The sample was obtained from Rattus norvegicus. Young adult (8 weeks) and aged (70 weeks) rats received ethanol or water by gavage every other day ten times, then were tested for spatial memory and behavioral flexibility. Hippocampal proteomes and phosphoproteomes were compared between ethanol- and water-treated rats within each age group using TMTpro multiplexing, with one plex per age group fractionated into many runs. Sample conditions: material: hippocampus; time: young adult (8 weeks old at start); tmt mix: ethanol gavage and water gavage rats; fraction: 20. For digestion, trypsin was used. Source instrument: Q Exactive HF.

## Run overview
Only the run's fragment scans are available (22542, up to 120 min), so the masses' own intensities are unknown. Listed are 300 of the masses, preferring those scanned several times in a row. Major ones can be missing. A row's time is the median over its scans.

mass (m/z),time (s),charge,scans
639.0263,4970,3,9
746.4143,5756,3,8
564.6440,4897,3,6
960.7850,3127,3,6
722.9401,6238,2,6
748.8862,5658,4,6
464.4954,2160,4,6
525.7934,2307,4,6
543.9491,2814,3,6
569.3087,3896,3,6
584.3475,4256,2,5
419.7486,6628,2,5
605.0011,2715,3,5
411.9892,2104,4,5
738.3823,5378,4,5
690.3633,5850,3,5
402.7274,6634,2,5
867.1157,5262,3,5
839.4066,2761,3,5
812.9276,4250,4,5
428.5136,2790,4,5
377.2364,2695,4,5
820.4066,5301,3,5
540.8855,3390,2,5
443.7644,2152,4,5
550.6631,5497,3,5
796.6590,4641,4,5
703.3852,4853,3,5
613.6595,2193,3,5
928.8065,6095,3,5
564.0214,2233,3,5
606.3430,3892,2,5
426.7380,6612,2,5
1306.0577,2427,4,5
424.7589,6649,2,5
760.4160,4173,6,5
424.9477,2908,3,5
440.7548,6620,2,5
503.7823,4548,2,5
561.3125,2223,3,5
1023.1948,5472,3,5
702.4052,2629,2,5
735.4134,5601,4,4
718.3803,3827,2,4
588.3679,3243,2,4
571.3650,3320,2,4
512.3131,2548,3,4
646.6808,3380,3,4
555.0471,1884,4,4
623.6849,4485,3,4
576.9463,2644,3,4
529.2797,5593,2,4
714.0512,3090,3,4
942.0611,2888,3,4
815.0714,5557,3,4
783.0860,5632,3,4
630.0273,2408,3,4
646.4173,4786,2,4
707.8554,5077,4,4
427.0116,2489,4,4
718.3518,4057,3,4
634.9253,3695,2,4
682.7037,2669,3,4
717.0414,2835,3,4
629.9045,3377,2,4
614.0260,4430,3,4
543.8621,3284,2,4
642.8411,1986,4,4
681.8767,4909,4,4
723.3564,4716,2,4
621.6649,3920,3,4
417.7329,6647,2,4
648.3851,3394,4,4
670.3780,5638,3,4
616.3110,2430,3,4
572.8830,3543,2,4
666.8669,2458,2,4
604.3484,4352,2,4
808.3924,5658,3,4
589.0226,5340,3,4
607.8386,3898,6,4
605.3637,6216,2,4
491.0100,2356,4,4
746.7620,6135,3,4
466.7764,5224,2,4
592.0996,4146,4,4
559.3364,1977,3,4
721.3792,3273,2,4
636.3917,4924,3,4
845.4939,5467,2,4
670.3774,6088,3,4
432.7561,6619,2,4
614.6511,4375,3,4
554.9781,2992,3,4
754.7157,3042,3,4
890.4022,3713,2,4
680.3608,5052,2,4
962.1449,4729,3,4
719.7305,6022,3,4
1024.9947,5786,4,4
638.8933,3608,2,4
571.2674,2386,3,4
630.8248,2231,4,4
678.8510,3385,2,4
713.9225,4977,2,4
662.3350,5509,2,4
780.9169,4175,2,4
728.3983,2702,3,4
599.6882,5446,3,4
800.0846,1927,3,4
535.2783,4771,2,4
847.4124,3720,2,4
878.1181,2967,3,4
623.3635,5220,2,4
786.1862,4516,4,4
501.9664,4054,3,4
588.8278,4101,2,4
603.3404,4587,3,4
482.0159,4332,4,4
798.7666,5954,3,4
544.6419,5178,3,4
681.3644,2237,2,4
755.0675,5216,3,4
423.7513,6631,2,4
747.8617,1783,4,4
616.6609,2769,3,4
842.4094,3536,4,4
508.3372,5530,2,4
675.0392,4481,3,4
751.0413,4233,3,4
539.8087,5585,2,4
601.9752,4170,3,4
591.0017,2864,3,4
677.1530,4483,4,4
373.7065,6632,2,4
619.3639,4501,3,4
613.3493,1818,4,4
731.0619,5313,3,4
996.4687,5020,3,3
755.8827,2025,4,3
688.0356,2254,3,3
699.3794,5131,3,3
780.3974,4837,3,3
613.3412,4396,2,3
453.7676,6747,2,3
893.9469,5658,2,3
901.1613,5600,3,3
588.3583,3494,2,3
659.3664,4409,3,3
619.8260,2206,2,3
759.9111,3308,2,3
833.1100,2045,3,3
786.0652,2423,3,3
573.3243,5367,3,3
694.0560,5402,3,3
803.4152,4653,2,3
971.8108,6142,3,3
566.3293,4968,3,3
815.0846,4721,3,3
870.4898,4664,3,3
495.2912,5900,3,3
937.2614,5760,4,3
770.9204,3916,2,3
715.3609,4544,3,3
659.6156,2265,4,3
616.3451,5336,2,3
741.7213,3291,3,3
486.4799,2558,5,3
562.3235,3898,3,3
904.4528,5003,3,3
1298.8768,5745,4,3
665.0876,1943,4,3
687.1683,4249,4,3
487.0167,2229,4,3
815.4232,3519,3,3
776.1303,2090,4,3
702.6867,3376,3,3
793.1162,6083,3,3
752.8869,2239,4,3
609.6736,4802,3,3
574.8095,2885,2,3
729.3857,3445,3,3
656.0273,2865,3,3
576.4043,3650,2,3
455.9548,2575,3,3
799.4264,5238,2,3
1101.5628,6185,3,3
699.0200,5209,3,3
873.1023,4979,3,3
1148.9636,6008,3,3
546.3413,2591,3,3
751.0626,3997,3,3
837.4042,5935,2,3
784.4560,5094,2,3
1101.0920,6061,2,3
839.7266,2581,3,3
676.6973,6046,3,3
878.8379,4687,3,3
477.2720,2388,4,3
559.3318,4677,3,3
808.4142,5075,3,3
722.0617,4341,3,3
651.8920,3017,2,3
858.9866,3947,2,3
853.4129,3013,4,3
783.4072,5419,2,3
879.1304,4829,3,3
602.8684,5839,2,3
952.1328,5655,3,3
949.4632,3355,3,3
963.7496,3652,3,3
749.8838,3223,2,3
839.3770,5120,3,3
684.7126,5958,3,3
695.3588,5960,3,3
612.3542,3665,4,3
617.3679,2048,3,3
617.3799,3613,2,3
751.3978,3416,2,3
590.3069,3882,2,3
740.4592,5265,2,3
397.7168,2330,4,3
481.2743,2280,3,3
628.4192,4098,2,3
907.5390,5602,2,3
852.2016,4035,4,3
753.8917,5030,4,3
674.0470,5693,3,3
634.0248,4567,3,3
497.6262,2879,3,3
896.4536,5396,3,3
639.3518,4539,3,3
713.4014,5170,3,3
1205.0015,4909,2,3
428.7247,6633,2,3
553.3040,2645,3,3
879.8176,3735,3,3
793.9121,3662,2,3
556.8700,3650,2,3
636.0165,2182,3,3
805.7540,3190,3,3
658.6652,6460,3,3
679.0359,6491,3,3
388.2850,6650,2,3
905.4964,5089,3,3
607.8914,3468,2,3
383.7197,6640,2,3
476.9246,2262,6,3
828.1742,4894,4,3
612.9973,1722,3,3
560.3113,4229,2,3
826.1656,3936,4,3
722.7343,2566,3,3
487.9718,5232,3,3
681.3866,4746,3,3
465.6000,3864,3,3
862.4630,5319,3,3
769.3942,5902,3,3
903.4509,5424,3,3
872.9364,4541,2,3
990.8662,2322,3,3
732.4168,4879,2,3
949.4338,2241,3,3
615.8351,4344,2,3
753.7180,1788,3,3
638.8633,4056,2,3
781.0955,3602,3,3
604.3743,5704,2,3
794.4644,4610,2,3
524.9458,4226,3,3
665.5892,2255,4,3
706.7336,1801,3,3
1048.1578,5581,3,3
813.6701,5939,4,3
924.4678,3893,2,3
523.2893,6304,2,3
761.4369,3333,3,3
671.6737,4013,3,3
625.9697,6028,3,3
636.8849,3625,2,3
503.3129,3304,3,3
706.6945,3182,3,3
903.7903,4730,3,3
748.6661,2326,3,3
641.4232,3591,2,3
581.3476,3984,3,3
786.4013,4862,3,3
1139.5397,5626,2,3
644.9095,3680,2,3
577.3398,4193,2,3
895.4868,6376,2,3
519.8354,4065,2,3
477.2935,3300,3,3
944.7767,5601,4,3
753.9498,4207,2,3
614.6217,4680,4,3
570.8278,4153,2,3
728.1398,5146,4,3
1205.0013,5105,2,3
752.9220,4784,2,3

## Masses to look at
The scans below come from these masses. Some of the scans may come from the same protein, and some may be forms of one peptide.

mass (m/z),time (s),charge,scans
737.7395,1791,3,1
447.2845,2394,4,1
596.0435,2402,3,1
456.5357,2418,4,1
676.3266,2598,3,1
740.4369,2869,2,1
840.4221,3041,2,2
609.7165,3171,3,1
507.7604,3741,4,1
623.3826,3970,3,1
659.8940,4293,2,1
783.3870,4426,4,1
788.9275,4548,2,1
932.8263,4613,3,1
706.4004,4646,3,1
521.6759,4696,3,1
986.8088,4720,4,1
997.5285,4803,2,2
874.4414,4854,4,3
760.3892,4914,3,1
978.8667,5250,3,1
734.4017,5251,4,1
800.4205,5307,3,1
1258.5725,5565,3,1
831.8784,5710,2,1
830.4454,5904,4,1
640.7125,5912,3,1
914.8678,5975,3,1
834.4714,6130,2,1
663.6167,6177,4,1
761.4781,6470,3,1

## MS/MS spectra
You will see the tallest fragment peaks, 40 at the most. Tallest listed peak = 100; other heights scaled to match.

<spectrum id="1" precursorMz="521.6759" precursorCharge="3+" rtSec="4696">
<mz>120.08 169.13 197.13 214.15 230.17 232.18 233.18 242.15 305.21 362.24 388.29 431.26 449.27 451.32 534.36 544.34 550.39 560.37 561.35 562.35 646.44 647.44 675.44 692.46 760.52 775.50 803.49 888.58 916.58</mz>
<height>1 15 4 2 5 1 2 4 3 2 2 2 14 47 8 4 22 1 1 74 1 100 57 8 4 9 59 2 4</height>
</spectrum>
Peak annotations: 647.44 is y3 | 562.35 is b3 | 803.49 is b5 | 675.44 is b4 | 451.32 is y1 | 550.39 is y2 | 169.13 is internal PV-CO | 449.27 is b2 | 775.50 is a5 | 534.36 is a3 | 916.58 is b6 | 197.13 is internal PV | 760.52 is y4 | 544.34 is b3-H2O | 242.15 is internal LQ | 305.21 is whole tag | 214.15 is internal LQ-CO | 362.24 is b1 | 431.26 is b2-H2O | 888.58 is y5
Leading candidate: (+304.21)-GSLLQIPVK(+304.21)
Probability: 99%
Could also be: -
Source protein: Sodium bicarbonate cotransporter 3 (Slc4a7, Q9R1N3)

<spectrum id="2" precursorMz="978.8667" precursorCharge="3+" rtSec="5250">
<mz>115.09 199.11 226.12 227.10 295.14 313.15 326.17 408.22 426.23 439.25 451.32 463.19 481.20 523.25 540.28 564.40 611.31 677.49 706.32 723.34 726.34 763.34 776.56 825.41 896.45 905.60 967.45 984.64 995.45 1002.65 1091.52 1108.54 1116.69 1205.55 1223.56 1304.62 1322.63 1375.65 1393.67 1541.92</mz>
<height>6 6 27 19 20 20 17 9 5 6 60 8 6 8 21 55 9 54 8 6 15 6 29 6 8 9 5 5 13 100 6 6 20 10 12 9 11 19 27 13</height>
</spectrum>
Peak annotations: 1002.65 is y6 | 451.32 is y1 | 564.40 is y2 | 677.49 is y3 | 776.56 is y4 | 226.12 is internal PQ | 1393.67 is b14 | 540.28 is internal PQSLN | 313.15 is internal SPQ | 1116.69 is y7 | 295.14 is internal SPQ-H2O | 227.10 is internal PE | 1375.65 is b14-H2O | 326.17 is internal PEV | 1541.92 is y11 | 995.45 is b10 | 1223.56 is b12 | 1322.63 is b13 | 1205.55 is b12-H2O | 611.31 is internal PQGSQL | 1304.62 is b13-H2O | 905.60 is y5 | 706.32 is b7-NH3 | 723.34 is b7 | 439.25 is internal PEVL | 763.34 is b8-NH3 | 1108.54 is b11 | 1091.52 is b11-NH3 | 199.11 is internal PE-CO | 481.20 is b5-NH3 | 426.23 is internal PQSL | 984.64 is y6-H2O
Leading candidate: QQGPSPQGSQLDVAPQSLNPEVLLK(+304.21)
Probability: 99%
Could also be: -
Source protein: Bcl2-like 13 (Bcl2l13, A0A8I6ABQ2)

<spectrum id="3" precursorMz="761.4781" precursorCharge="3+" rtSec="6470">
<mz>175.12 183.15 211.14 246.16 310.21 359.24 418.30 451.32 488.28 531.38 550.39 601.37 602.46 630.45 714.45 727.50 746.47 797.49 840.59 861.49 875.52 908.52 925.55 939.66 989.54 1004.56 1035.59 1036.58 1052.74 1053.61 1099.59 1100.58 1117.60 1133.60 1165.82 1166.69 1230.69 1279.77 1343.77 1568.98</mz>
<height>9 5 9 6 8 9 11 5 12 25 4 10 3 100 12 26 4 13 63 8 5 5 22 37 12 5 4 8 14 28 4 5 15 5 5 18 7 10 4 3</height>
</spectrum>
Peak annotations: 630.45 is b3 | 840.59 is b5 | 939.66 is b6 | 1053.61 is y9-CH4SO | 727.50 is b4 | 531.38 is b2 | 925.55 is y8-CH4SO | 1166.69 is y10-CH4SO | 1117.60 is y9 | 1052.74 is b7 | 797.49 is y7-CH4SO | 714.45 is y6 | 989.54 is y8 | 488.28 is y4 | 418.30 is b1 | 1279.77 is y11-CH4SO | 601.37 is y5 | 211.14 is internal PL | 175.12 is y1 | 359.24 is y3 | 310.21 is internal LVP | 861.49 is y7 | 1230.69 is y10 | 246.16 is y2 | 183.15 is internal PL-CO | 1165.82 is b8 | 1100.58 is y9-NH3 | 1099.59 is y9-H2O | 1343.77 is y11 | 1568.98 is b11 | 602.46 is a3
Leading candidate: (+304.21)-ILVPLVLLQQM(+15.99)LLELAR
Probability: 99%
Could also be: -
Source protein: Bcl2-like 13 (Bcl2l13, A0A8I6ABQ2)

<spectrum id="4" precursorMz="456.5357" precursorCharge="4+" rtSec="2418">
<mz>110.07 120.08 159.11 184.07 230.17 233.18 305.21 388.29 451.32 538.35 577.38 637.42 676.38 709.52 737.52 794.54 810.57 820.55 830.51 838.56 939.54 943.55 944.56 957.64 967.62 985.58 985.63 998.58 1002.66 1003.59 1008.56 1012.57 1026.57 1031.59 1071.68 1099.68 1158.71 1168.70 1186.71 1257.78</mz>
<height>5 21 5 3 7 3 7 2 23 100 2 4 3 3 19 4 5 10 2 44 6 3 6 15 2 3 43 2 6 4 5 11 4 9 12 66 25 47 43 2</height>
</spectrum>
Peak annotations: 538.35 is y2 | 1099.68 is b4 | 1168.70 is b5-H2O | 838.56 is b2 | 985.63 is b3 | 1186.71 is b5 | 1158.71 is a5 | 451.32 is y1 | 120.08 is imm. F | 737.52 is b1 | 957.64 is a3 | 1071.68 is a4 | 820.55 is b2-H2O | 305.21 is whole tag | 810.57 is a2 | 637.42 is y3 | 709.52 is a1 | 967.62 is b3-H2O
Leading candidate: (+304.21)-K(+304.21)TFNSVSK(+304.21)
Probability: 99%
Could also be: -
Source protein: Gamma-aminobutyric acid receptor subunit alpha-1 (Gabra1, P62813) (or a close relative)

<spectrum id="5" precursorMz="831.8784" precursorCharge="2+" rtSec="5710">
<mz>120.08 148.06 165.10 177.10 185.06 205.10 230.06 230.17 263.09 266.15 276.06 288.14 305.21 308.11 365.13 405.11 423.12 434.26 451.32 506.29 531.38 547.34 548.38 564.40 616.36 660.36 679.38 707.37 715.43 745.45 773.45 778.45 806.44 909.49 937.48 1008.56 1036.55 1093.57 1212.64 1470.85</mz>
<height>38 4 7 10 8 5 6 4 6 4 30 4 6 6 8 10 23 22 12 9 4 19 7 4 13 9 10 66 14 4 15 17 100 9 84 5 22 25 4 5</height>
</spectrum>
Peak annotations: 806.44 is b4 | 937.48 is b5 | 707.37 is b3 | 120.08 is imm. F | 276.06 is internal C(+57.02)D | 1093.57 is b7 | 423.12 is y3 | 434.26 is b1 | 1036.55 is b6 | 547.34 is b2 | 778.45 is a4 | 405.11 is y3-H2O | 177.10 is internal GF-CO | 679.38 is a3 | 909.49 is a5 | 365.13 is internal GFC(+57.02) | 263.09 is y2 | 308.11 is internal FC(+57.02) | 305.21 is whole tag | 205.10 is internal GF | 1008.56 is a6 | 148.06 is y1 | 288.14 is internal MVG
Leading candidate: (+304.21)-EIC(+57.02)VMVGFC(+57.02)DE
Probability: 99%
Could also be: -
Source protein: Prosaposin (Psap, P10960)

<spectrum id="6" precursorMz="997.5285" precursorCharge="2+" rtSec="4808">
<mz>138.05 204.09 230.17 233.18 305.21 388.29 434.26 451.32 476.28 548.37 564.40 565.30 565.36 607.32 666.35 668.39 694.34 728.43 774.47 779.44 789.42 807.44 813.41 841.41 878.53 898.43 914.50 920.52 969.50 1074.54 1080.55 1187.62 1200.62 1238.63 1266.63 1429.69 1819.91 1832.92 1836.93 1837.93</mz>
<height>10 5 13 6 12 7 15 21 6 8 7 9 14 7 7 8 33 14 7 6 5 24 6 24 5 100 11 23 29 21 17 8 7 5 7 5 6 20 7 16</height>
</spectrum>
Peak annotations: 694.34 is b4 | 807.44 is b5 | 920.52 is b6 | 1074.54 is y5 | 451.32 is y1 | 1080.55 is b7 | 728.43 is y3 | 565.36 is y2 | 305.21 is whole tag | 914.50 is y4 | 1187.62 is y6 | 1266.63 is b8 | 607.32 is b3 | 779.44 is a5 | 476.28 is b2 | 1238.63 is a8 | 1429.69 is b9 | 789.42 is b5-H2O
Leading candidate: (+304.21)-GNMSLIC(+57.02)WYNK(+304.21)
Probability: 99%
Could also be: -
Source protein: PiggyBac transposable element derived 5 (Pgbd5, D3ZSZ4)

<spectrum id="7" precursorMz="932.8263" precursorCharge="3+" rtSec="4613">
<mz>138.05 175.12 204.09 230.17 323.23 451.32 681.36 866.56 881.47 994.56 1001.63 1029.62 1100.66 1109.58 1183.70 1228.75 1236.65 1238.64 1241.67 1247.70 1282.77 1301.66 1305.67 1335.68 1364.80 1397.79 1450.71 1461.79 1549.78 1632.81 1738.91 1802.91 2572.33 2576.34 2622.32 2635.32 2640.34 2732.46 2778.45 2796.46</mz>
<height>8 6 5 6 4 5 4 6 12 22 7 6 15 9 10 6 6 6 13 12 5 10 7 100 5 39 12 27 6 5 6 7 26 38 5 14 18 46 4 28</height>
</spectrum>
Peak annotations: 1335.68 is y11 | 1397.79 is b7-CH4SO | 2796.46 is precursor | 1461.79 is b7 | 994.56 is y8 | 1100.66 is b4 | 1450.71 is y12 | 1247.70 is b5 | 881.47 is y7 | 1183.70 is b5-CH4SO | 1109.58 is y9 | 1802.91 is b10 | 1001.63 is a3 | 175.12 is y1 | 1029.62 is b3 | 1738.91 is b10-CH4SO | 866.56 is b2 | 1549.78 is y13 | 1282.77 is b6-CH4SO | 1632.81 is y14-CH4SO | 681.36 is y5
Leading candidate: (+304.21)-K(+304.21)EYAM(+15.99)VDPEDISITELYR
Probability: 99%
Could also be: -
Source protein: Dedicator of cytokinesis protein 4 (Dock4, A0A8I5ZNR8)

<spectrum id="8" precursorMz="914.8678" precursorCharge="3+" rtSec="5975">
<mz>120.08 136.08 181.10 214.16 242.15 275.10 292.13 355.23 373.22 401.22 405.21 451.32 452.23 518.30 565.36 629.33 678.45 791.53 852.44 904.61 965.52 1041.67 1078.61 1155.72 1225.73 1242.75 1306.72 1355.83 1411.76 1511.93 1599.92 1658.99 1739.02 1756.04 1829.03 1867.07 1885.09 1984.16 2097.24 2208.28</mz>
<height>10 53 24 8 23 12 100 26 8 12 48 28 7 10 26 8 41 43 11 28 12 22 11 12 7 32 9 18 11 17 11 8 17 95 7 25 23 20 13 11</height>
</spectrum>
Peak annotations: 292.13 is b2 | 1756.04 is y13 | 136.08 is imm. Y | 405.21 is b3 | 791.53 is y4 | 678.45 is y3 | 1242.75 is y8 | 451.32 is y1 | 904.61 is y5 | 565.36 is y2 | 355.23 is internal QLL | 1867.07 is y14-H2O | 242.15 is internal QL | 1885.09 is y14 | 1041.67 is y6 | 1984.16 is y15 | 1355.83 is y9 | 1511.93 is y11 | 1739.02 is y13-NH3 | 2097.24 is y16 | 275.10 is b2-NH3 | 1155.72 is y7 | 401.22 is internal PFGV | 2208.28 is y17-NH3 | 518.30 is b4 | 120.08 is imm. F | 629.33 is b5-NH3 | 214.16 is internal QL-CO | 1658.99 is y12 | 452.23 is internal ISNH | 1225.73 is y8-NH3
Leading candidate: YQLLQLVEPFGVISNHLILNK(+304.21)
Probability: 99%
Could also be: -
Source protein: Matrin-3 (Matr3, P43244)

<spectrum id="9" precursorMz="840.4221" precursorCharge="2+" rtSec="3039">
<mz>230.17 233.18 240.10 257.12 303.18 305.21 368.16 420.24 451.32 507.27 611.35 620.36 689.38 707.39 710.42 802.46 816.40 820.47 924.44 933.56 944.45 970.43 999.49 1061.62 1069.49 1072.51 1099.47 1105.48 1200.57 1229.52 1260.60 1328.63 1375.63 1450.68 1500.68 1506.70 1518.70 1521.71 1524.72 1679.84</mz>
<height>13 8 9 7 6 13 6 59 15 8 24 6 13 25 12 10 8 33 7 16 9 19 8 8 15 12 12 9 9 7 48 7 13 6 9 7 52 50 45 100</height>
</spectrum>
Peak annotations: 1679.84 is precursor | 420.24 is b1 | 1260.60 is y8 | 611.35 is y2 | 970.43 is b6 | 1069.49 is b7 | 451.32 is y1 | 305.21 is whole tag | 710.42 is y3 | 999.49 is y5 | 1229.52 is b8
Leading candidate: (+304.21)-N(+0.98)GGFC(+57.02)EVC(+57.02)K(+304.21)
Probability: 99%
Could also be: -
Source protein: Prosaposin (Psap, P10960)

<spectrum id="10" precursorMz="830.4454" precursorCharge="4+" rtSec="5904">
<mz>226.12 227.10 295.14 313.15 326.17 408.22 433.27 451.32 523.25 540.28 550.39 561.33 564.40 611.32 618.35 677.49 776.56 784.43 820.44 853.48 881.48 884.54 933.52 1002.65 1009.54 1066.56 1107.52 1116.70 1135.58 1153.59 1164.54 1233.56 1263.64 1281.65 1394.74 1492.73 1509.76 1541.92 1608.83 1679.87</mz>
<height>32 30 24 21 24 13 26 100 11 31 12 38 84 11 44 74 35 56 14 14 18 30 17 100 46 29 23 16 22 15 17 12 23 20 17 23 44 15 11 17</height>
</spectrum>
Relative to scan 2, this peptide measures about 384.17 Da heavier. The peaks in common include scan 2's y1, y2, y3, y4, y6, y7 and y11. Shifted by that mass: scan 2's b7 to 1107.52.
Peak annotations: 451.32 is y1 | 1002.65 is y6 | 564.40 is y2 | 677.49 is y3 | 784.43 is b5-H3PO4 | 1009.54 is b7-H3PO4 | 618.35 is b3 | 1509.76 is b12-H3PO4 | 561.33 is b2 | 776.56 is y4 | 226.12 is internal PQ | 540.28 is internal PQSLN | 227.10 is internal PE | 1066.56 is b8-H3PO4 | 433.27 is b1 | 326.17 is internal PEV | 295.14 is internal PQS-H2O | 1107.52 is b7 | 313.15 is internal PQS | 1281.65 is b10-H3PO4 | 881.48 is b6-H3PO4 | 1164.54 is b8 | 1679.87 is b14-H3PO4 | 1394.74 is b11-H3PO4 | 1116.70 is y7 | 1541.92 is y11 | 1153.59 is b9-H3PO4 | 1233.56 is b9-H2O | 1608.83 is b13-H3PO4 | 611.32 is internal PQGSQL
Leading candidate: (+304.21)-QQGPS(+79.97)PQGSQLDVAPQSLNPEVLLK(+304.21)
Probability: 98%
Could also be: -
Source protein: Bcl2-like 13 (Bcl2l13, A0A8I6ABQ2)

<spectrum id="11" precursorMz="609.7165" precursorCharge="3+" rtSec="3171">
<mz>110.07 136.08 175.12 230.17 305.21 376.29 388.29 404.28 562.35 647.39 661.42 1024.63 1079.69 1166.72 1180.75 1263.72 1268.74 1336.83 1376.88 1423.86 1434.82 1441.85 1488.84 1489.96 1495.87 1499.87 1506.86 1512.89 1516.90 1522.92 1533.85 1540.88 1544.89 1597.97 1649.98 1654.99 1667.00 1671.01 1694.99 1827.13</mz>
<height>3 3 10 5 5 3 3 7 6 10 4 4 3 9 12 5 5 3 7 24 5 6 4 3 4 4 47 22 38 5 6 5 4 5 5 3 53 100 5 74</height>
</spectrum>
Peak annotations: 1827.13 is precursor | 1423.86 is y10 | 1180.75 is b6 | 647.39 is y5 | 175.12 is y1 | 1166.72 is y7 | 404.28 is b1 | 1376.88 is b8 | 562.35 is b3 | 305.21 is whole tag | 661.42 is b4 | 1489.96 is b9 | 1079.69 is y6 | 376.29 is a1 | 1336.83 is y9 | 136.08 is imm. Y
Leading candidate: (+304.21)-VSAVSK(+304.21)PVLYR
Probability: 99%
Could also be: -
Source protein: Rho GTPase-activating protein 35 (Arhgap35, P81128)

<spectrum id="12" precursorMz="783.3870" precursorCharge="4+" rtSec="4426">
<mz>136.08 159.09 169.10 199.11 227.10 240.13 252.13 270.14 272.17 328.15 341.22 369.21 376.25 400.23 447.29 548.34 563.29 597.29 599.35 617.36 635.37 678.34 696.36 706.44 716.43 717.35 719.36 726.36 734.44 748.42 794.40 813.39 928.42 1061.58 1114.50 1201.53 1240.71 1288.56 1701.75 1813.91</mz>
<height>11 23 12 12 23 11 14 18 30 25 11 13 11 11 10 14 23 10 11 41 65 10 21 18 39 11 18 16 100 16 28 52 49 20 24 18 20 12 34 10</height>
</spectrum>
Peak annotations: 734.44 is b5 | 635.37 is b4 | 813.39 is y6 | 928.42 is y7 | 617.36 is b4-H2O | 716.43 is b5-H2O | 1701.75 is y15 | 272.17 is y2 | 328.15 is internal PET | 1114.50 is y8 | 227.10 is internal PE | 159.09 is imm. W | 563.29 is y4 | 1061.58 is b8 | 270.14 is internal PTA | 706.44 is a5 | 1201.53 is y9 | 726.36 is y5 | 252.13 is internal PTA-H2O | 548.34 is b3 | 369.21 is internal PTAV | 1288.56 is y10 | 169.10 is internal PA | 199.11 is internal TP | 376.25 is b1 | 400.23 is y3 | 136.08 is imm. Y | 240.13 is internal PAA | 447.29 is b2 | 597.29 is internal PETPTA
Leading candidate: (+304.21)-AATSVPETPTAVPAASSSSWDSYYQPR
Probability: 99%
Could also be: -
Source protein: Phosphatidylserine lipase ABHD16A (Abhd16a, Q6MG55)

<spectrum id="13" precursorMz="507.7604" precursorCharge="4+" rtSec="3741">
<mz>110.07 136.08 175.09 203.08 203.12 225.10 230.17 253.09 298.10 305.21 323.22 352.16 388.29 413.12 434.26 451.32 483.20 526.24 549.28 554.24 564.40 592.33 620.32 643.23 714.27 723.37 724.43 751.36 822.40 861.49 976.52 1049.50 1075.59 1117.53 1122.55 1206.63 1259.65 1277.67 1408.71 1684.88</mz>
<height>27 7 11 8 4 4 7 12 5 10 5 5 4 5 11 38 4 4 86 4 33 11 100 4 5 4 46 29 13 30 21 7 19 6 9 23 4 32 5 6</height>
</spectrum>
Peak annotations: 620.32 is b3 | 549.28 is b2 | 724.43 is y3 | 451.32 is y1 | 564.40 is y2 | 1277.67 is y8 | 861.49 is y4 | 751.36 is b4 | 110.07 is imm. H | 1206.63 is y7 | 976.52 is y5 | 1075.59 is y6 | 822.40 is b5 | 253.09 is internal DH | 175.09 is internal AM-CO | 592.33 is a3 | 434.26 is b1 | 305.21 is whole tag | 203.08 is internal AM | 352.16 is internal VDH | 1408.71 is y9 | 298.10 is internal HC(+57.02) | 413.12 is internal DHC(+57.02) | 225.10 is internal DH-CO | 483.20 is internal MVDH | 723.37 is a4 | 1259.65 is y8-H2O
Leading candidate: (+304.21)-EDAMAMVDHC(+57.02)LK(+304.21)
Probability: 99%
Could also be: -
Source protein: Matrin-3 (Matr3, P43244)

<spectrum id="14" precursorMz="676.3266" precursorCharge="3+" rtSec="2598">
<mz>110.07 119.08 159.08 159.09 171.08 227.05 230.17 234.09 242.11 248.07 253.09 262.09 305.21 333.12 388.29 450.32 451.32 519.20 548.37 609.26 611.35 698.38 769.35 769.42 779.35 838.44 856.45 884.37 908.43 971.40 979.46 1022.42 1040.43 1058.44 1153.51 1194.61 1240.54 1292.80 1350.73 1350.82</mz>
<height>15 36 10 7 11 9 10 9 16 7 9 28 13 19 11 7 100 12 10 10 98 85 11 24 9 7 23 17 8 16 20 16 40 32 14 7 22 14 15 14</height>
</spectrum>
Peak annotations: 451.32 is y1 | 611.35 is y2 | 698.38 is y3 | 1040.43 is b9-H2O | 1058.44 is b9 | 262.09 is b2 | 769.42 is y4 | 856.45 is y5 | 1240.54 is b11-H2O | 333.12 is b3 | 884.37 is b7 | 971.40 is b8 | 110.07 is imm. H | 1153.51 is b10-H2O | 305.21 is whole tag | 519.20 is b4 | 769.35 is b6 | 159.08 is internal SA | 234.09 is a2 | 253.09 is internal HD | 159.09 is imm. W | 248.07 is internal SC(+57.02) | 838.44 is y5-H2O
Leading candidate: TC(+57.02)AWIHDSSLSASC(+57.02)K(+304.21)
Probability: 99%
Could also be: -
Source protein: Prosaposin (Psap, P10960)

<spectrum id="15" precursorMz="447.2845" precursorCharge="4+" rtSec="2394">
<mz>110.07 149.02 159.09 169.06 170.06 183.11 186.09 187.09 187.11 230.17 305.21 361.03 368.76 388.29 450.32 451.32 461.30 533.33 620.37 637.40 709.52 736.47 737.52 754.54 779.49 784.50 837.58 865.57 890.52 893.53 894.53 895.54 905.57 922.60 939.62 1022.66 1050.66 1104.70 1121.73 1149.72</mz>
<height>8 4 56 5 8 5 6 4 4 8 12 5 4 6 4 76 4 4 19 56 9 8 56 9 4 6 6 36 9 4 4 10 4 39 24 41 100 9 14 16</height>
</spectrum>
Peak annotations: 1050.66 is b4 | 451.32 is y1 | 159.09 is imm. W | 737.52 is b1 | 637.40 is y2 | 1022.66 is a4 | 922.60 is b3 | 865.57 is b2 | 620.37 is y2-NH3 | 1149.72 is b5 | 1121.73 is a5 | 305.21 is whole tag | 709.52 is a1 | 736.47 is y3 | 837.58 is a2 | 186.09 is internal QG | 905.57 is b3-NH3
Leading candidate: (+304.21)-K(+304.21)QGQVWK(+304.21)
Probability: 99%
Could also be: -
Source protein: Nck-associated protein 1 (Nckap1, A0A8I5ZSX9)

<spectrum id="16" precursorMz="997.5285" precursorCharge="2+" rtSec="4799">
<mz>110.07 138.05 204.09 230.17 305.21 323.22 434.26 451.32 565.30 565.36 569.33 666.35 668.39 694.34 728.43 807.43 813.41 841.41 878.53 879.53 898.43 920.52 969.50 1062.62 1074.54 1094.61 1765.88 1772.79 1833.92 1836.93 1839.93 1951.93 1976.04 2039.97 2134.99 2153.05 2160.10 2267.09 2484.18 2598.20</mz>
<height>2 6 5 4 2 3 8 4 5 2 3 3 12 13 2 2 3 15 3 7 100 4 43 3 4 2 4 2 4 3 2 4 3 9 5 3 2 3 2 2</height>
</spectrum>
The same precursor as scan 6 and at about the same time. Recurring here: that scan's b5, b6, y1, y2, y3 and y5.
Peak annotations: 451.32 is y1 | 1074.54 is y5 | 920.52 is b6 | 305.21 is whole tag | 807.43 is b5 | 728.43 is y3 | 565.36 is y2
Leading candidate: (+304.21)-GNMSLIC(+57.02)WYNK(+304.21)
Probability: 90%
Could also be: -
Source protein: PiggyBac transposable element derived 5 (Pgbd5, D3ZSZ4)
Probable co-eluting peptide: (+304.21)-YTVPLPSPVQDSENLSGESGSFYEGTDDK(+304.21)VR, 4+, precursor 996.25. Ions: 569.33 is b2 | 668.39 is b3 | 878.53 is b5 | 1062.62 is b7 | 1094.61 is y7

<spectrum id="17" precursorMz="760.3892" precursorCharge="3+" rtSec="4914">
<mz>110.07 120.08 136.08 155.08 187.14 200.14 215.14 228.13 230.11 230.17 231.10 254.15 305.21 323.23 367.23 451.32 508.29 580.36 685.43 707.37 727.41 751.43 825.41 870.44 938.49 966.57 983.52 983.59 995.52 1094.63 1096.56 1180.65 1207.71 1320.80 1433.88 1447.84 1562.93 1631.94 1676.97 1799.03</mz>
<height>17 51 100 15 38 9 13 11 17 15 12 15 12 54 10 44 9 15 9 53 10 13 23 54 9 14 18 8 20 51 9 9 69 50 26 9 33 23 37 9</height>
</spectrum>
Peak annotations: 136.08 is imm. Y | 870.44 is b4 | 707.37 is b3 | 825.41 is y7 | 995.52 is y9 | 983.52 is b5 | 230.11 is internal ATG | 305.21 is whole tag | 1096.56 is y10 | 508.29 is y4 | 938.49 is y8
Leading candidate: (+304.21)-C(+57.02)IEYIEATGLSTEGIYR
Probability: 99%
Could also be: -
Source protein: Rho GTPase-activating protein 35 (Arhgap35, P81128)

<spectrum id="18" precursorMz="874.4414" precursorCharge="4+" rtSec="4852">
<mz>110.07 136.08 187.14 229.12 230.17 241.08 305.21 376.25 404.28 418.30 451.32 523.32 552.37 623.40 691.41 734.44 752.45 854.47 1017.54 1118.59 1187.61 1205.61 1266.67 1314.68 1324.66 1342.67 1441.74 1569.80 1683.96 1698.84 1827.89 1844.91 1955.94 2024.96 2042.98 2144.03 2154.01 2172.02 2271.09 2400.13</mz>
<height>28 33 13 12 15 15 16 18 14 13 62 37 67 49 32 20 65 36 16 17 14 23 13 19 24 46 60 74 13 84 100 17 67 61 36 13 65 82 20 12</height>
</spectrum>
Peak annotations: 1827.89 is b13 | 1698.84 is b12 | 2172.02 is b16 | 1569.80 is b11 | 1955.94 is b14 | 552.37 is y2 | 752.45 is y4 | 2154.01 is b16-H2O | 451.32 is y1 | 2024.96 is b15-H2O | 1441.74 is b10 | 623.40 is y3 | 1342.67 is b9 | 523.32 is b2 | 854.47 is b5 | 2042.98 is b15 | 136.08 is imm. Y | 691.41 is b4 | 110.07 is imm. H | 1324.66 is b9-H2O | 1205.61 is b8 | 2271.09 is b17 | 734.44 is y4-H2O | 1314.68 is a9 | 376.25 is b1 | 1118.59 is b7 | 305.21 is whole tag | 1017.54 is b6 | 1187.61 is b8-H2O | 2144.03 is a16 | 2400.13 is b18 | 229.12 is internal EV
Leading candidate: (+304.21)-AFPAYYTSHVQEEQSEVEETIEATK(+304.21)
Probability: 99%
Could also be: -
Source protein: Neurofilament light polypeptide (Nefl, P19527)

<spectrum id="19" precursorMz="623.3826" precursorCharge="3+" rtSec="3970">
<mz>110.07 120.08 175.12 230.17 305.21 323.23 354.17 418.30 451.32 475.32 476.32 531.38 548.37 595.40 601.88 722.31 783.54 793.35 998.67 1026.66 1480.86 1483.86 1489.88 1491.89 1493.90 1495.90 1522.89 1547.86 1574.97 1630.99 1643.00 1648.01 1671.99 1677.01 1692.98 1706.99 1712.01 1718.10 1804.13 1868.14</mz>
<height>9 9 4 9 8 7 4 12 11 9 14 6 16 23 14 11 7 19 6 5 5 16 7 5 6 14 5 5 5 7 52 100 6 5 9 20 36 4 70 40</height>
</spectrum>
Peak annotations: 1868.14 is precursor | 548.37 is y2 | 418.30 is b1 | 451.32 is y1 | 120.08 is imm. F | 305.21 is whole tag | 783.54 is b4-NH3 | 998.67 is a6 | 531.38 is b2 | 1026.66 is b6
Leading candidate: (+304.21)-ILIRPEM(+15.99)FPK(+304.21)
Probability: 90%
Could also be: -
Source protein: Dedicator of cytokinesis protein 4 (Dock4, A0A8I5ZNR8)

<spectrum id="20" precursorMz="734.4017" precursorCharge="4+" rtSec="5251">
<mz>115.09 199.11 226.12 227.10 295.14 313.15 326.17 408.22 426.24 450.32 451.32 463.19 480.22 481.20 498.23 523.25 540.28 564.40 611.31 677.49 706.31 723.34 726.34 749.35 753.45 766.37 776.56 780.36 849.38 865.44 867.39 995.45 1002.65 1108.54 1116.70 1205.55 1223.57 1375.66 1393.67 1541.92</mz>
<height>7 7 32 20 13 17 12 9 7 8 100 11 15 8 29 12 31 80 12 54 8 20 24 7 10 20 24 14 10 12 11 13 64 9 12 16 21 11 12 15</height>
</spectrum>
Same neutral mass as scan 2, at another charge and at about the same time. Recurring here: that scan's b14, y1, y2, y3, y4, y6, y7 and y11.
Peak annotations: 451.32 is y1 | 564.40 is y2 | 1002.65 is y6 | 677.49 is y3 | 226.12 is internal PQ | 540.28 is internal PQSLN | 498.23 is b5 | 776.56 is y4 | 1223.57 is b12 | 723.34 is b7 | 227.10 is internal PE | 313.15 is internal SPQ | 1205.55 is b12-H2O | 1541.92 is y11 | 480.22 is b5-H2O | 780.36 is b8 | 995.45 is b10 | 295.14 is internal SPQ-H2O | 326.17 is internal PEV | 611.31 is internal PQGSQL | 1393.67 is b14 | 1116.70 is y7 | 867.39 is b9 | 1375.66 is b14-H2O | 849.38 is b9-H2O | 1108.54 is b11 | 481.20 is b5-NH3 | 706.31 is b7-NH3 | 426.24 is internal PQSL | 199.11 is internal PE-CO
Leading candidate: QQGPSPQGSQLDVAPQSLNPEVLLK(+304.21)
Probability: 99%
Could also be: -
Source protein: Bcl2-like 13 (Bcl2l13, A0A8I6ABQ2)

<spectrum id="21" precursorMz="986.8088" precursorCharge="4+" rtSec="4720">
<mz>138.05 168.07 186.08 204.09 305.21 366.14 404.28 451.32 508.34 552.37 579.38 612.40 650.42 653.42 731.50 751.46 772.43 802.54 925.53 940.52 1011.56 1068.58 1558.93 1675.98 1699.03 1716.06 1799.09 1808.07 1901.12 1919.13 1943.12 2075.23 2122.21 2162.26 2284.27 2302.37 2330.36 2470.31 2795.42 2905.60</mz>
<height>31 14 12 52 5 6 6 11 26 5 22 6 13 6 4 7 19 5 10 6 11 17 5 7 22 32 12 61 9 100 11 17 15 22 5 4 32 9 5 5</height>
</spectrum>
Peak annotations: 1808.07 is b12 | 2330.36 is b18 | 508.34 is y2 | 2162.26 is b16 | 579.38 is y3 | 772.43 is b4 | 1068.58 is b8 | 2075.23 is b15 | 650.42 is y4 | 1011.56 is b7 | 451.32 is y1 | 925.53 is y7 | 751.46 is y5 | 612.40 is b3 | 940.52 is b6 | 305.21 is whole tag | 2302.37 is a18
Leading candidate: (+304.21)-PPLC(+57.02)PAAGPPIK(+304.21)PGLSPAPTSQYLSSTAAGK(+304.21)
Probability: 99%
Could also be: -
Source protein: Adenylate cyclase type 1 (Adcy1, A0ABK0LB28)

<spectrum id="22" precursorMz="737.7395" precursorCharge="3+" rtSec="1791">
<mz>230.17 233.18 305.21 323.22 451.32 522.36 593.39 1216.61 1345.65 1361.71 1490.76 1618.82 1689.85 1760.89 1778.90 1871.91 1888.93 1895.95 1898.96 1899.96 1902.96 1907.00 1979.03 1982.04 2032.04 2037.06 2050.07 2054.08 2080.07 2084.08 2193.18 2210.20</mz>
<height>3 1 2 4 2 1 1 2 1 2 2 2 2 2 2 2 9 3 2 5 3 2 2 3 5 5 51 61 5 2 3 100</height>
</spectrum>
Peak annotations: 1216.61 is y9 | 1618.82 is b9 | 451.32 is y1 | 305.21 is whole tag | 1760.89 is b11 | 1689.85 is b10 | 1490.76 is b8 | 522.36 is y2 | 1345.65 is y10 | 593.39 is y3
Leading candidate: (+304.21)-K(+304.21)EESAGEEQAAK(+304.21) with a sodium ion in place of a proton (+21.982 Da); the site is not settled
Probability: 40%
Could also be: -
Source protein: Neurofilament light polypeptide (Nefl, P19527), if the peptide is right

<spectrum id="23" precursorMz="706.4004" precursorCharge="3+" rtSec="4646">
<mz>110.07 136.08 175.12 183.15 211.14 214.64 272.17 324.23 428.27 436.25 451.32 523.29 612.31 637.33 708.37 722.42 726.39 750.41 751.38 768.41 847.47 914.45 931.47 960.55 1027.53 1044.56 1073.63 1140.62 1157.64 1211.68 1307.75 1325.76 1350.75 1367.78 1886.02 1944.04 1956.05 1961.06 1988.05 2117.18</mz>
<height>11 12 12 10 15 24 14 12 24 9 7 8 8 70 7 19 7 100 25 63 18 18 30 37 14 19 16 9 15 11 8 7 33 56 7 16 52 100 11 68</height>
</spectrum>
Peak annotations: 750.41 is b4 | 637.33 is b3 | 2117.18 is precursor | 768.41 is y6 | 1367.78 is y11 | 960.55 is b6 | 1350.75 is y11-NH3 | 931.47 is y7 | 751.38 is y6-NH3 | 214.64 is y3^2+ | 428.27 is y3 | 722.42 is a4 | 1044.56 is y8 | 914.45 is y7-NH3 | 847.47 is b5 | 1073.63 is b7 | 211.14 is internal IP | 1157.64 is y9 | 1027.53 is y8-NH3 | 272.17 is y2 | 324.23 is internal IPL | 136.08 is imm. Y | 175.12 is y1 | 183.15 is internal IP-CO | 1140.62 is y9-NH3 | 436.25 is b1 | 523.29 is b2
Leading candidate: (+304.21)-MSNIPLLLYPQDRPR
Probability: 99%
Could also be: -
Source protein: Prosaposin (Psap, P10960)

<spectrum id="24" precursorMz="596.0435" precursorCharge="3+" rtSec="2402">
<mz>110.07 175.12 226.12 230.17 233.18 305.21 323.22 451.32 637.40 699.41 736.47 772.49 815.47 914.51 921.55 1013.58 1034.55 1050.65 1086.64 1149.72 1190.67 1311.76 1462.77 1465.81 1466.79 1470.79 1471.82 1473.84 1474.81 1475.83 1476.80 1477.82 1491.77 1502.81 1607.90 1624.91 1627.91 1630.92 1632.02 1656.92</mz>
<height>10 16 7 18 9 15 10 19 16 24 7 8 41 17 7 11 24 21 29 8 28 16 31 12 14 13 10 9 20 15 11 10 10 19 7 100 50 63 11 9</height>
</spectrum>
The same neutral mass as scan 15, at another charge and at about the same time. Recurring here: that scan's b4, b5, y1, y2 and y3.
Peak annotations: 1050.65 is b4 | 451.32 is y1 | 637.40 is y2 | 305.21 is whole tag | 1149.72 is b5 | 921.55 is y5 | 736.47 is y3
Leading candidate: (+304.21)-K(+304.21)QGQVWK(+304.21)
Probability: 90%
Could also be: -
Source protein: Nck-associated protein 1 (Nckap1, A0A8I5ZSX9)

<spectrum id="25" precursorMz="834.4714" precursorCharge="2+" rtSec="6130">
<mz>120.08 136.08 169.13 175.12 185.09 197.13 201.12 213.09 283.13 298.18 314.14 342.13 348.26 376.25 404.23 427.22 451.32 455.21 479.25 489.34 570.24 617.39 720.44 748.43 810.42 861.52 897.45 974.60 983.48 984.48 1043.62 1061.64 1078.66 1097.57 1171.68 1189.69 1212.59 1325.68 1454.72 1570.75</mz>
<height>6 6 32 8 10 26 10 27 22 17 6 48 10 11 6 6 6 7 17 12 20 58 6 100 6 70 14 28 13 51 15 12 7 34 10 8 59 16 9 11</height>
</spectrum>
Peak annotations: 748.43 is b4 | 861.52 is b5 | 617.39 is b3 | 169.13 is internal PV-CO | 974.60 is b6 | 197.13 is internal PV | 283.13 is y2 | 298.18 is internal PVT | 479.25 is y4 | 1043.62 is b7-H2O | 489.34 is b2 | 1061.64 is b7 | 376.25 is b1 | 1171.68 is b8-H2O | 201.12 is internal LS | 348.26 is a1 | 1189.69 is b8 | 136.08 is imm. Y | 720.44 is a4
Leading candidate: (+304.21)-ALQMILSQPVTY
Probability: 99%
Could also be: -
Source protein: Bcl2-like 13 (Bcl2l13, A0A8I6ABQ2)

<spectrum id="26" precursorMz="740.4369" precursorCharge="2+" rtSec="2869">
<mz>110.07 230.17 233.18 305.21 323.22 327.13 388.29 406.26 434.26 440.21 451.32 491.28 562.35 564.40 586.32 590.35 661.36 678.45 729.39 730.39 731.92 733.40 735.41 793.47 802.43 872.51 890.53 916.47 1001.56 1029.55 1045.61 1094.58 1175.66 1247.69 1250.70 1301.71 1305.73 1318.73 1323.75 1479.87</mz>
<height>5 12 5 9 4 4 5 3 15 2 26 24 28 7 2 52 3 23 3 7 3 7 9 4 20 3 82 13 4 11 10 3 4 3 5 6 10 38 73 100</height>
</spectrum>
Peak annotations: 1479.87 is precursor | 890.53 is y5 | 590.35 is b3 | 562.35 is a3 | 451.32 is y1 | 491.28 is b2 | 678.45 is y3 | 802.43 is b5 | 434.26 is b1 | 916.47 is b6 | 1029.55 is b7 | 305.21 is whole tag | 564.40 is y2 | 327.13 is internal PDN | 1001.56 is a7 | 793.47 is y4 | 731.92 is precursor-NH3^2+ | 406.26 is a1 | 872.51 is y5-H2O | 440.21 is internal PDNI
Leading candidate: (+304.21)-EGVPDNIK(+304.21)
Probability: 99%
Could also be: -
Source protein: Dedicator of cytokinesis protein 4 (Dock4, A0A8I5ZNR8)

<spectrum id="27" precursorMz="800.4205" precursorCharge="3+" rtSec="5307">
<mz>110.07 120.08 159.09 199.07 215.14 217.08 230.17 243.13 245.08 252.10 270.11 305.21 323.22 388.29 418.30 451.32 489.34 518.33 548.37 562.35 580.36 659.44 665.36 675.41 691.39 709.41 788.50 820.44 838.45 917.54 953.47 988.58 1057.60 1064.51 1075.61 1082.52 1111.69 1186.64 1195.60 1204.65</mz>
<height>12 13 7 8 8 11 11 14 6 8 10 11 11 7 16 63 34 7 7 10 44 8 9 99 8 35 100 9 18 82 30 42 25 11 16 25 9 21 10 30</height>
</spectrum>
Peak annotations: 788.50 is b4 | 675.41 is b3 | 917.54 is b5 | 451.32 is y1 | 580.36 is y2 | 988.58 is b6 | 709.41 is y3 | 489.34 is b2 | 1204.65 is b8 | 953.47 is y5 | 1082.52 is y6 | 1057.60 is b7-H2O | 1186.64 is b8-H2O | 838.45 is y4 | 1075.61 is b7 | 418.30 is b1 | 243.13 is internal LE | 305.21 is whole tag | 1064.51 is y6-H2O | 217.08 is internal SE | 1195.60 is y7 | 562.35 is y2-H2O | 820.44 is y4-H2O | 199.07 is internal SE-H2O | 691.39 is y3-H2O | 215.14 is internal LE-CO | 159.09 is imm. W | 245.08 is internal ED
Leading candidate: (+304.21)-LAWLEASEIEDEEEK(+304.21)
Probability: 99%
Could also be: -
Source protein: Arf-GAP with Rho-GAP domain, ANK repeat and PH domain-containing protein 1 (Arap1, A0A8I6AQA1)

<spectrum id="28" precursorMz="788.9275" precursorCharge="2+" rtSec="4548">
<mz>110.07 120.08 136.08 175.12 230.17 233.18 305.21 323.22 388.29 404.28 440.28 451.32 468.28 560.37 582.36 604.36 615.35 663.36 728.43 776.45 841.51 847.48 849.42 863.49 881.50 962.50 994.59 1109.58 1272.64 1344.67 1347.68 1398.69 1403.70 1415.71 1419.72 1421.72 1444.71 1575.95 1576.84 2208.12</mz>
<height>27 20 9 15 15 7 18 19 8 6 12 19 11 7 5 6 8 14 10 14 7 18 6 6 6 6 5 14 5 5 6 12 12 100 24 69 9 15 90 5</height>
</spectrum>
Peak annotations: 1576.84 is precursor | 120.08 is imm. F | 305.21 is whole tag | 175.12 is y1 | 1109.58 is y9 | 440.28 is a1 | 468.28 is b1 | 728.43 is b3 | 136.08 is imm. Y | 615.35 is b2 | 841.51 is b4 | 849.42 is y7 | 962.50 is y8
Leading candidate: (+304.21)-YFILNSSC(+57.02)LR
Probability: 99%
Could also be: -
Source protein: Arf-GAP with Rho-GAP domain, ANK repeat and PH domain-containing protein 1 (Arap1, A0A8I6AQA1)

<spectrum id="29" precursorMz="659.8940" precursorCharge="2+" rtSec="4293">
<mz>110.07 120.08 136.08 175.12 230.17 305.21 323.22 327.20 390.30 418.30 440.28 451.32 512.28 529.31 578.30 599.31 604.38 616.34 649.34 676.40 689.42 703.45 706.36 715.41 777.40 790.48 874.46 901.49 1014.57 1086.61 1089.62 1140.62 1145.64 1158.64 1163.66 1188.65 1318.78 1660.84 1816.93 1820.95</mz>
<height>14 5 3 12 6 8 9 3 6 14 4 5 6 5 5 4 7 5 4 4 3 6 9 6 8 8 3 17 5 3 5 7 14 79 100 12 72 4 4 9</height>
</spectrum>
Peak annotations: 1318.78 is precursor | 901.49 is y8 | 418.30 is b1 | 175.12 is y1 | 305.21 is whole tag | 790.48 is b4 | 604.38 is b2 | 703.45 is b3 | 390.30 is a1 | 512.28 is y5-NH3 | 715.41 is y7 | 616.34 is y6 | 529.31 is y5 | 599.31 is y6-NH3
Leading candidate: (+304.21)-LWVSPSGLR
Probability: 99%
Could also be: -
Source protein: TBC1 domain family member 1 (Tbc1d1, A0A8I5ZMX5)

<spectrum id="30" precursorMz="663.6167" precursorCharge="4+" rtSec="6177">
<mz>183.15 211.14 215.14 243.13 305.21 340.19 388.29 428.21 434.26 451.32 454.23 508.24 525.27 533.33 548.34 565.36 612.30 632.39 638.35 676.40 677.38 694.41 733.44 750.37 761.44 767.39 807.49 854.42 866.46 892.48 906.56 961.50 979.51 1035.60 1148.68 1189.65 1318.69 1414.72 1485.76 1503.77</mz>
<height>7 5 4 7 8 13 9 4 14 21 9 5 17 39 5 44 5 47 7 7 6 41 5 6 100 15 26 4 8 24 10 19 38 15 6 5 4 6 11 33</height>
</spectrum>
Peak annotations: 761.44 is b4 | 632.39 is b3 | 565.36 is y2 | 694.41 is y3 | 533.33 is b2 | 979.51 is b6 | 1503.77 is b11 | 807.49 is y4 | 892.48 is b5 | 451.32 is y1 | 961.50 is b6-H2O | 525.27 is internal PLENA | 1035.60 is y6 | 434.26 is b1 | 340.19 is internal PLE | 1485.76 is b11-H2O | 906.56 is y5 | 454.23 is internal PLEN | 305.21 is whole tag | 638.35 is internal PLENAI | 676.40 is y3-H2O | 243.13 is internal LE | 183.15 is internal PL-CO | 1414.72 is b10-H2O | 677.38 is y3-NH3 | 1148.68 is y7 | 211.14 is internal PL | 548.34 is y2-NH3 | 733.44 is a4 | 1189.65 is b8 | 1318.69 is b9 | 428.21 is internal LENA | 215.14 is internal LE-CO
Leading candidate: (+304.21)-EVVEMSPLENAIEVLENK(+304.21)
Probability: 99%
Could also be: -
Source protein: Dedicator of cytokinesis protein 4 (Dock4, A0A8I5ZNR8)

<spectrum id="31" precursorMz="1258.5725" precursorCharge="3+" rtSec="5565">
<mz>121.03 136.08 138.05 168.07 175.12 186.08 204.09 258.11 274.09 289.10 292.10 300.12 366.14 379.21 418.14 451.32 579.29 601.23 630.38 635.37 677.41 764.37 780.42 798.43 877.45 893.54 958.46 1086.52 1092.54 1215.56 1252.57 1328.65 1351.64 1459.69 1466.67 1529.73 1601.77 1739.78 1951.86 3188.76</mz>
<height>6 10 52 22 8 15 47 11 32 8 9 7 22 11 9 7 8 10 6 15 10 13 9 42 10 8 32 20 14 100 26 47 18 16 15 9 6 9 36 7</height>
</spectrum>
Peak annotations: 1215.56 is b8 | 1328.65 is b9 | 798.43 is b5 | 1951.86 is y17 | 958.46 is b6 | 1252.57 is y11 | 1086.52 is b7 | 1351.64 is y12 | 1459.69 is b10 | 1466.67 is y13 | 635.37 is b4 | 1092.54 is y10 | 764.37 is y7 | 379.21 is y3 | 258.11 is internal QE | 877.45 is y8 | 601.23 is internal PDSWD | 136.08 is imm. Y | 780.42 is b5-H2O | 1739.78 is y15 | 418.14 is internal C(+57.02)QE | 579.29 is y5 | 289.10 is internal C(+57.02)Q | 175.12 is y1 | 300.12 is internal PDS | 1601.77 is b12
Leading candidate: (+304.21)-AASTYC(+57.02)QELMAAGYPDSWDVC(+57.02)SQLGQAEGFR isolated at M+1
Probability: 99%
Could also be: -
Source protein: NBAS subunit of NRZ tethering complex (Nbas, F1M0U5)

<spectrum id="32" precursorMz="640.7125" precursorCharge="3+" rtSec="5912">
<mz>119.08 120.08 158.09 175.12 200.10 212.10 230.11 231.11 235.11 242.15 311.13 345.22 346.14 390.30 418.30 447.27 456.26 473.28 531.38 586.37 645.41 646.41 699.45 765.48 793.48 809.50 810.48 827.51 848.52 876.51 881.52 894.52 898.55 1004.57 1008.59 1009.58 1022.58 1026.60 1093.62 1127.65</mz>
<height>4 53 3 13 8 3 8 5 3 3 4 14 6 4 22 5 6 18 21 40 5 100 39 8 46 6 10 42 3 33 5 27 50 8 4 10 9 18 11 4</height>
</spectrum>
Peak annotations: 646.41 is b3 | 120.08 is imm. F | 898.55 is y8 | 793.48 is b4 | 827.51 is y7 | 586.37 is y5 | 699.45 is y6 | 876.51 is b5-H2O | 894.52 is b5 | 418.30 is b1 | 531.38 is b2 | 1026.60 is y9 | 473.28 is y4 | 345.22 is y3 | 175.12 is y1 | 1093.62 is b7 | 810.48 is y7-NH3 | 1009.58 is y9-NH3 | 1022.58 is b6 | 765.48 is a4 | 200.10 is internal QA | 230.11 is internal TQ | 1004.57 is b6-H2O | 456.26 is y4-NH3 | 881.52 is y8-NH3 | 390.30 is a1 | 1127.65 is y10 | 212.10 is internal TQ-H2O | 158.09 is y1-NH3 | 242.15 is internal QL
Leading candidate: (+304.21)-LLDFTQAQLLQGLR
Probability: 99%
Could also be: -
Source protein: NBAS subunit of NRZ tethering complex (Nbas, F1M0U5)

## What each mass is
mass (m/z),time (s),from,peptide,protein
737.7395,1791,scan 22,"(+304.21)-K(+304.21)EESAGEEQAAK(+304.21), carrying a sodium ion in place of a proton (+21.982 Da) at an undetermined site (only a guess)","Nefl, if the peptide is right"
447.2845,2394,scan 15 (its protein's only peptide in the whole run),(+304.21)-K(+304.21)QGQVWK(+304.21),Nckap1 (rests on one peptide)
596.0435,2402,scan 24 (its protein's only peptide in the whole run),(+304.21)-K(+304.21)QGQVWK(+304.21),Nckap1 (rests on one peptide)
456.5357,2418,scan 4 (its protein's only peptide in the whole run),(+304.21)-K(+304.21)TFNSVSK(+304.21),Gabra1 (or a close relative) (rests on one peptide)
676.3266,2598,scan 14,TC(+57.02)AWIHDSSLSASC(+57.02)K(+304.21),Psap
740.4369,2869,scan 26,(+304.21)-EGVPDNIK(+304.21),Dock4
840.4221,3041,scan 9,(+304.21)-N(+0.98)GGFC(+57.02)EVC(+57.02)K(+304.21),Psap
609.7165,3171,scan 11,(+304.21)-VSAVSK(+304.21)PVLYR,Arhgap35
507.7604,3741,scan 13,(+304.21)-EDAMAMVDHC(+57.02)LK(+304.21),Matr3
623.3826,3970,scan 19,(+304.21)-ILIRPEM(+15.99)FPK(+304.21),Dock4
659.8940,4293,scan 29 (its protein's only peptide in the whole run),(+304.21)-LWVSPSGLR,Tbc1d1 (rests on one peptide)
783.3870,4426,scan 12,(+304.21)-AATSVPETPTAVPAASSSSWDSYYQPR,Abhd16a
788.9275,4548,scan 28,(+304.21)-YFILNSSC(+57.02)LR,Arap1
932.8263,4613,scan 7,(+304.21)-K(+304.21)EYAM(+15.99)VDPEDISITELYR,Dock4
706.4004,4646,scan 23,(+304.21)-MSNIPLLLYPQDRPR,Psap
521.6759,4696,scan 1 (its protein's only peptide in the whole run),(+304.21)-GSLLQIPVK(+304.21),Slc4a7 (rests on one peptide)
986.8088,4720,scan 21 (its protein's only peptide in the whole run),(+304.21)-PPLC(+57.02)PAAGPPIK(+304.21)PGLSPAPTSQYLSSTAAGK(+304.21),Adcy1 (rests on one peptide)
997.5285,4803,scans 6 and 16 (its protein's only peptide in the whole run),(+304.21)-GNMSLIC(+57.02)WYNK(+304.21),Pgbd5 (rests on one peptide)
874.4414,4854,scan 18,(+304.21)-AFPAYYTSHVQEEQSEVEETIEATK(+304.21),Nefl
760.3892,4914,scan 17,(+304.21)-C(+57.02)IEYIEATGLSTEGIYR,Arhgap35
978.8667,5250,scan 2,QQGPSPQGSQLDVAPQSLNPEVLLK(+304.21),Bcl2l13
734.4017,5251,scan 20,QQGPSPQGSQLDVAPQSLNPEVLLK(+304.21),Bcl2l13
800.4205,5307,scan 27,(+304.21)-LAWLEASEIEDEEEK(+304.21),Arap1
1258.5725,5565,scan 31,(+304.21)-AASTYC(+57.02)QELMAAGYPDSWDVC(+57.02)SQLGQAEGFR isolated at M+1,Nbas
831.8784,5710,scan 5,(+304.21)-EIC(+57.02)VMVGFC(+57.02)DE,Psap
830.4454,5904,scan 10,(+304.21)-QQGPS(+79.97)PQGSQLDVAPQSLNPEVLLK(+304.21),Bcl2l13
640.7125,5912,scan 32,(+304.21)-LLDFTQAQLLQGLR,Nbas
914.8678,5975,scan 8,YQLLQLVEPFGVISNHLILNK(+304.21),Matr3
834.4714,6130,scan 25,(+304.21)-ALQMILSQPVTY,Bcl2l13
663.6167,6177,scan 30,(+304.21)-EVVEMSPLENAIEVLENK(+304.21),Dock4
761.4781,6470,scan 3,(+304.21)-ILVPLVLLQQM(+15.99)LLELAR,Bcl2l13

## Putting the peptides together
- Scans 2, 3, 10, 20 and 25: 3 peptides of Bcl2-like 13 (Bcl2l13, A0A8I6ABQ2). These scans cover residues 34-58, 122-133 and 153-169 of its 444 residues.
- Scans 5, 9, 14 and 23: 4 peptides of Prosaposin (Psap, P10960). These scans cover residues 93-107, 171-185, 262-272 and 435-443 of its 554 residues.
- Scans 7, 19, 26 and 30: 4 peptides of Dedicator of cytokinesis protein 4 (Dock4, A0A8I5ZNR8). These scans cover residues 165-182, 957-966, 1407-1414 and 1471-1488 of its 1978 residues.
- Scans 8 and 13: 2 peptides of Matrin-3 (Matr3, P43244). These scans cover residues 413-433 and 543-554 of its 845 residues.
- Scans 11 and 17: 2 peptides of Rho GTPase-activating protein 35 (Arhgap35, P81128). These scans cover residues 1149-1159 and 1268-1284 of its 1499 residues.
- Scans 27 and 28: 2 peptides of Arf-GAP with Rho-GAP domain, ANK repeat and PH domain-containing protein 1 (Arap1, A0A8I6AQA1). These scans cover residues 1053-1067 and 1307-1316 of its 1454 residues.
- Scans 31 and 32: 2 peptides of NBAS subunit of NRZ tethering complex (Nbas, F1M0U5). These scans cover residues 1333-1363 and 1661-1674 of its 2393 residues.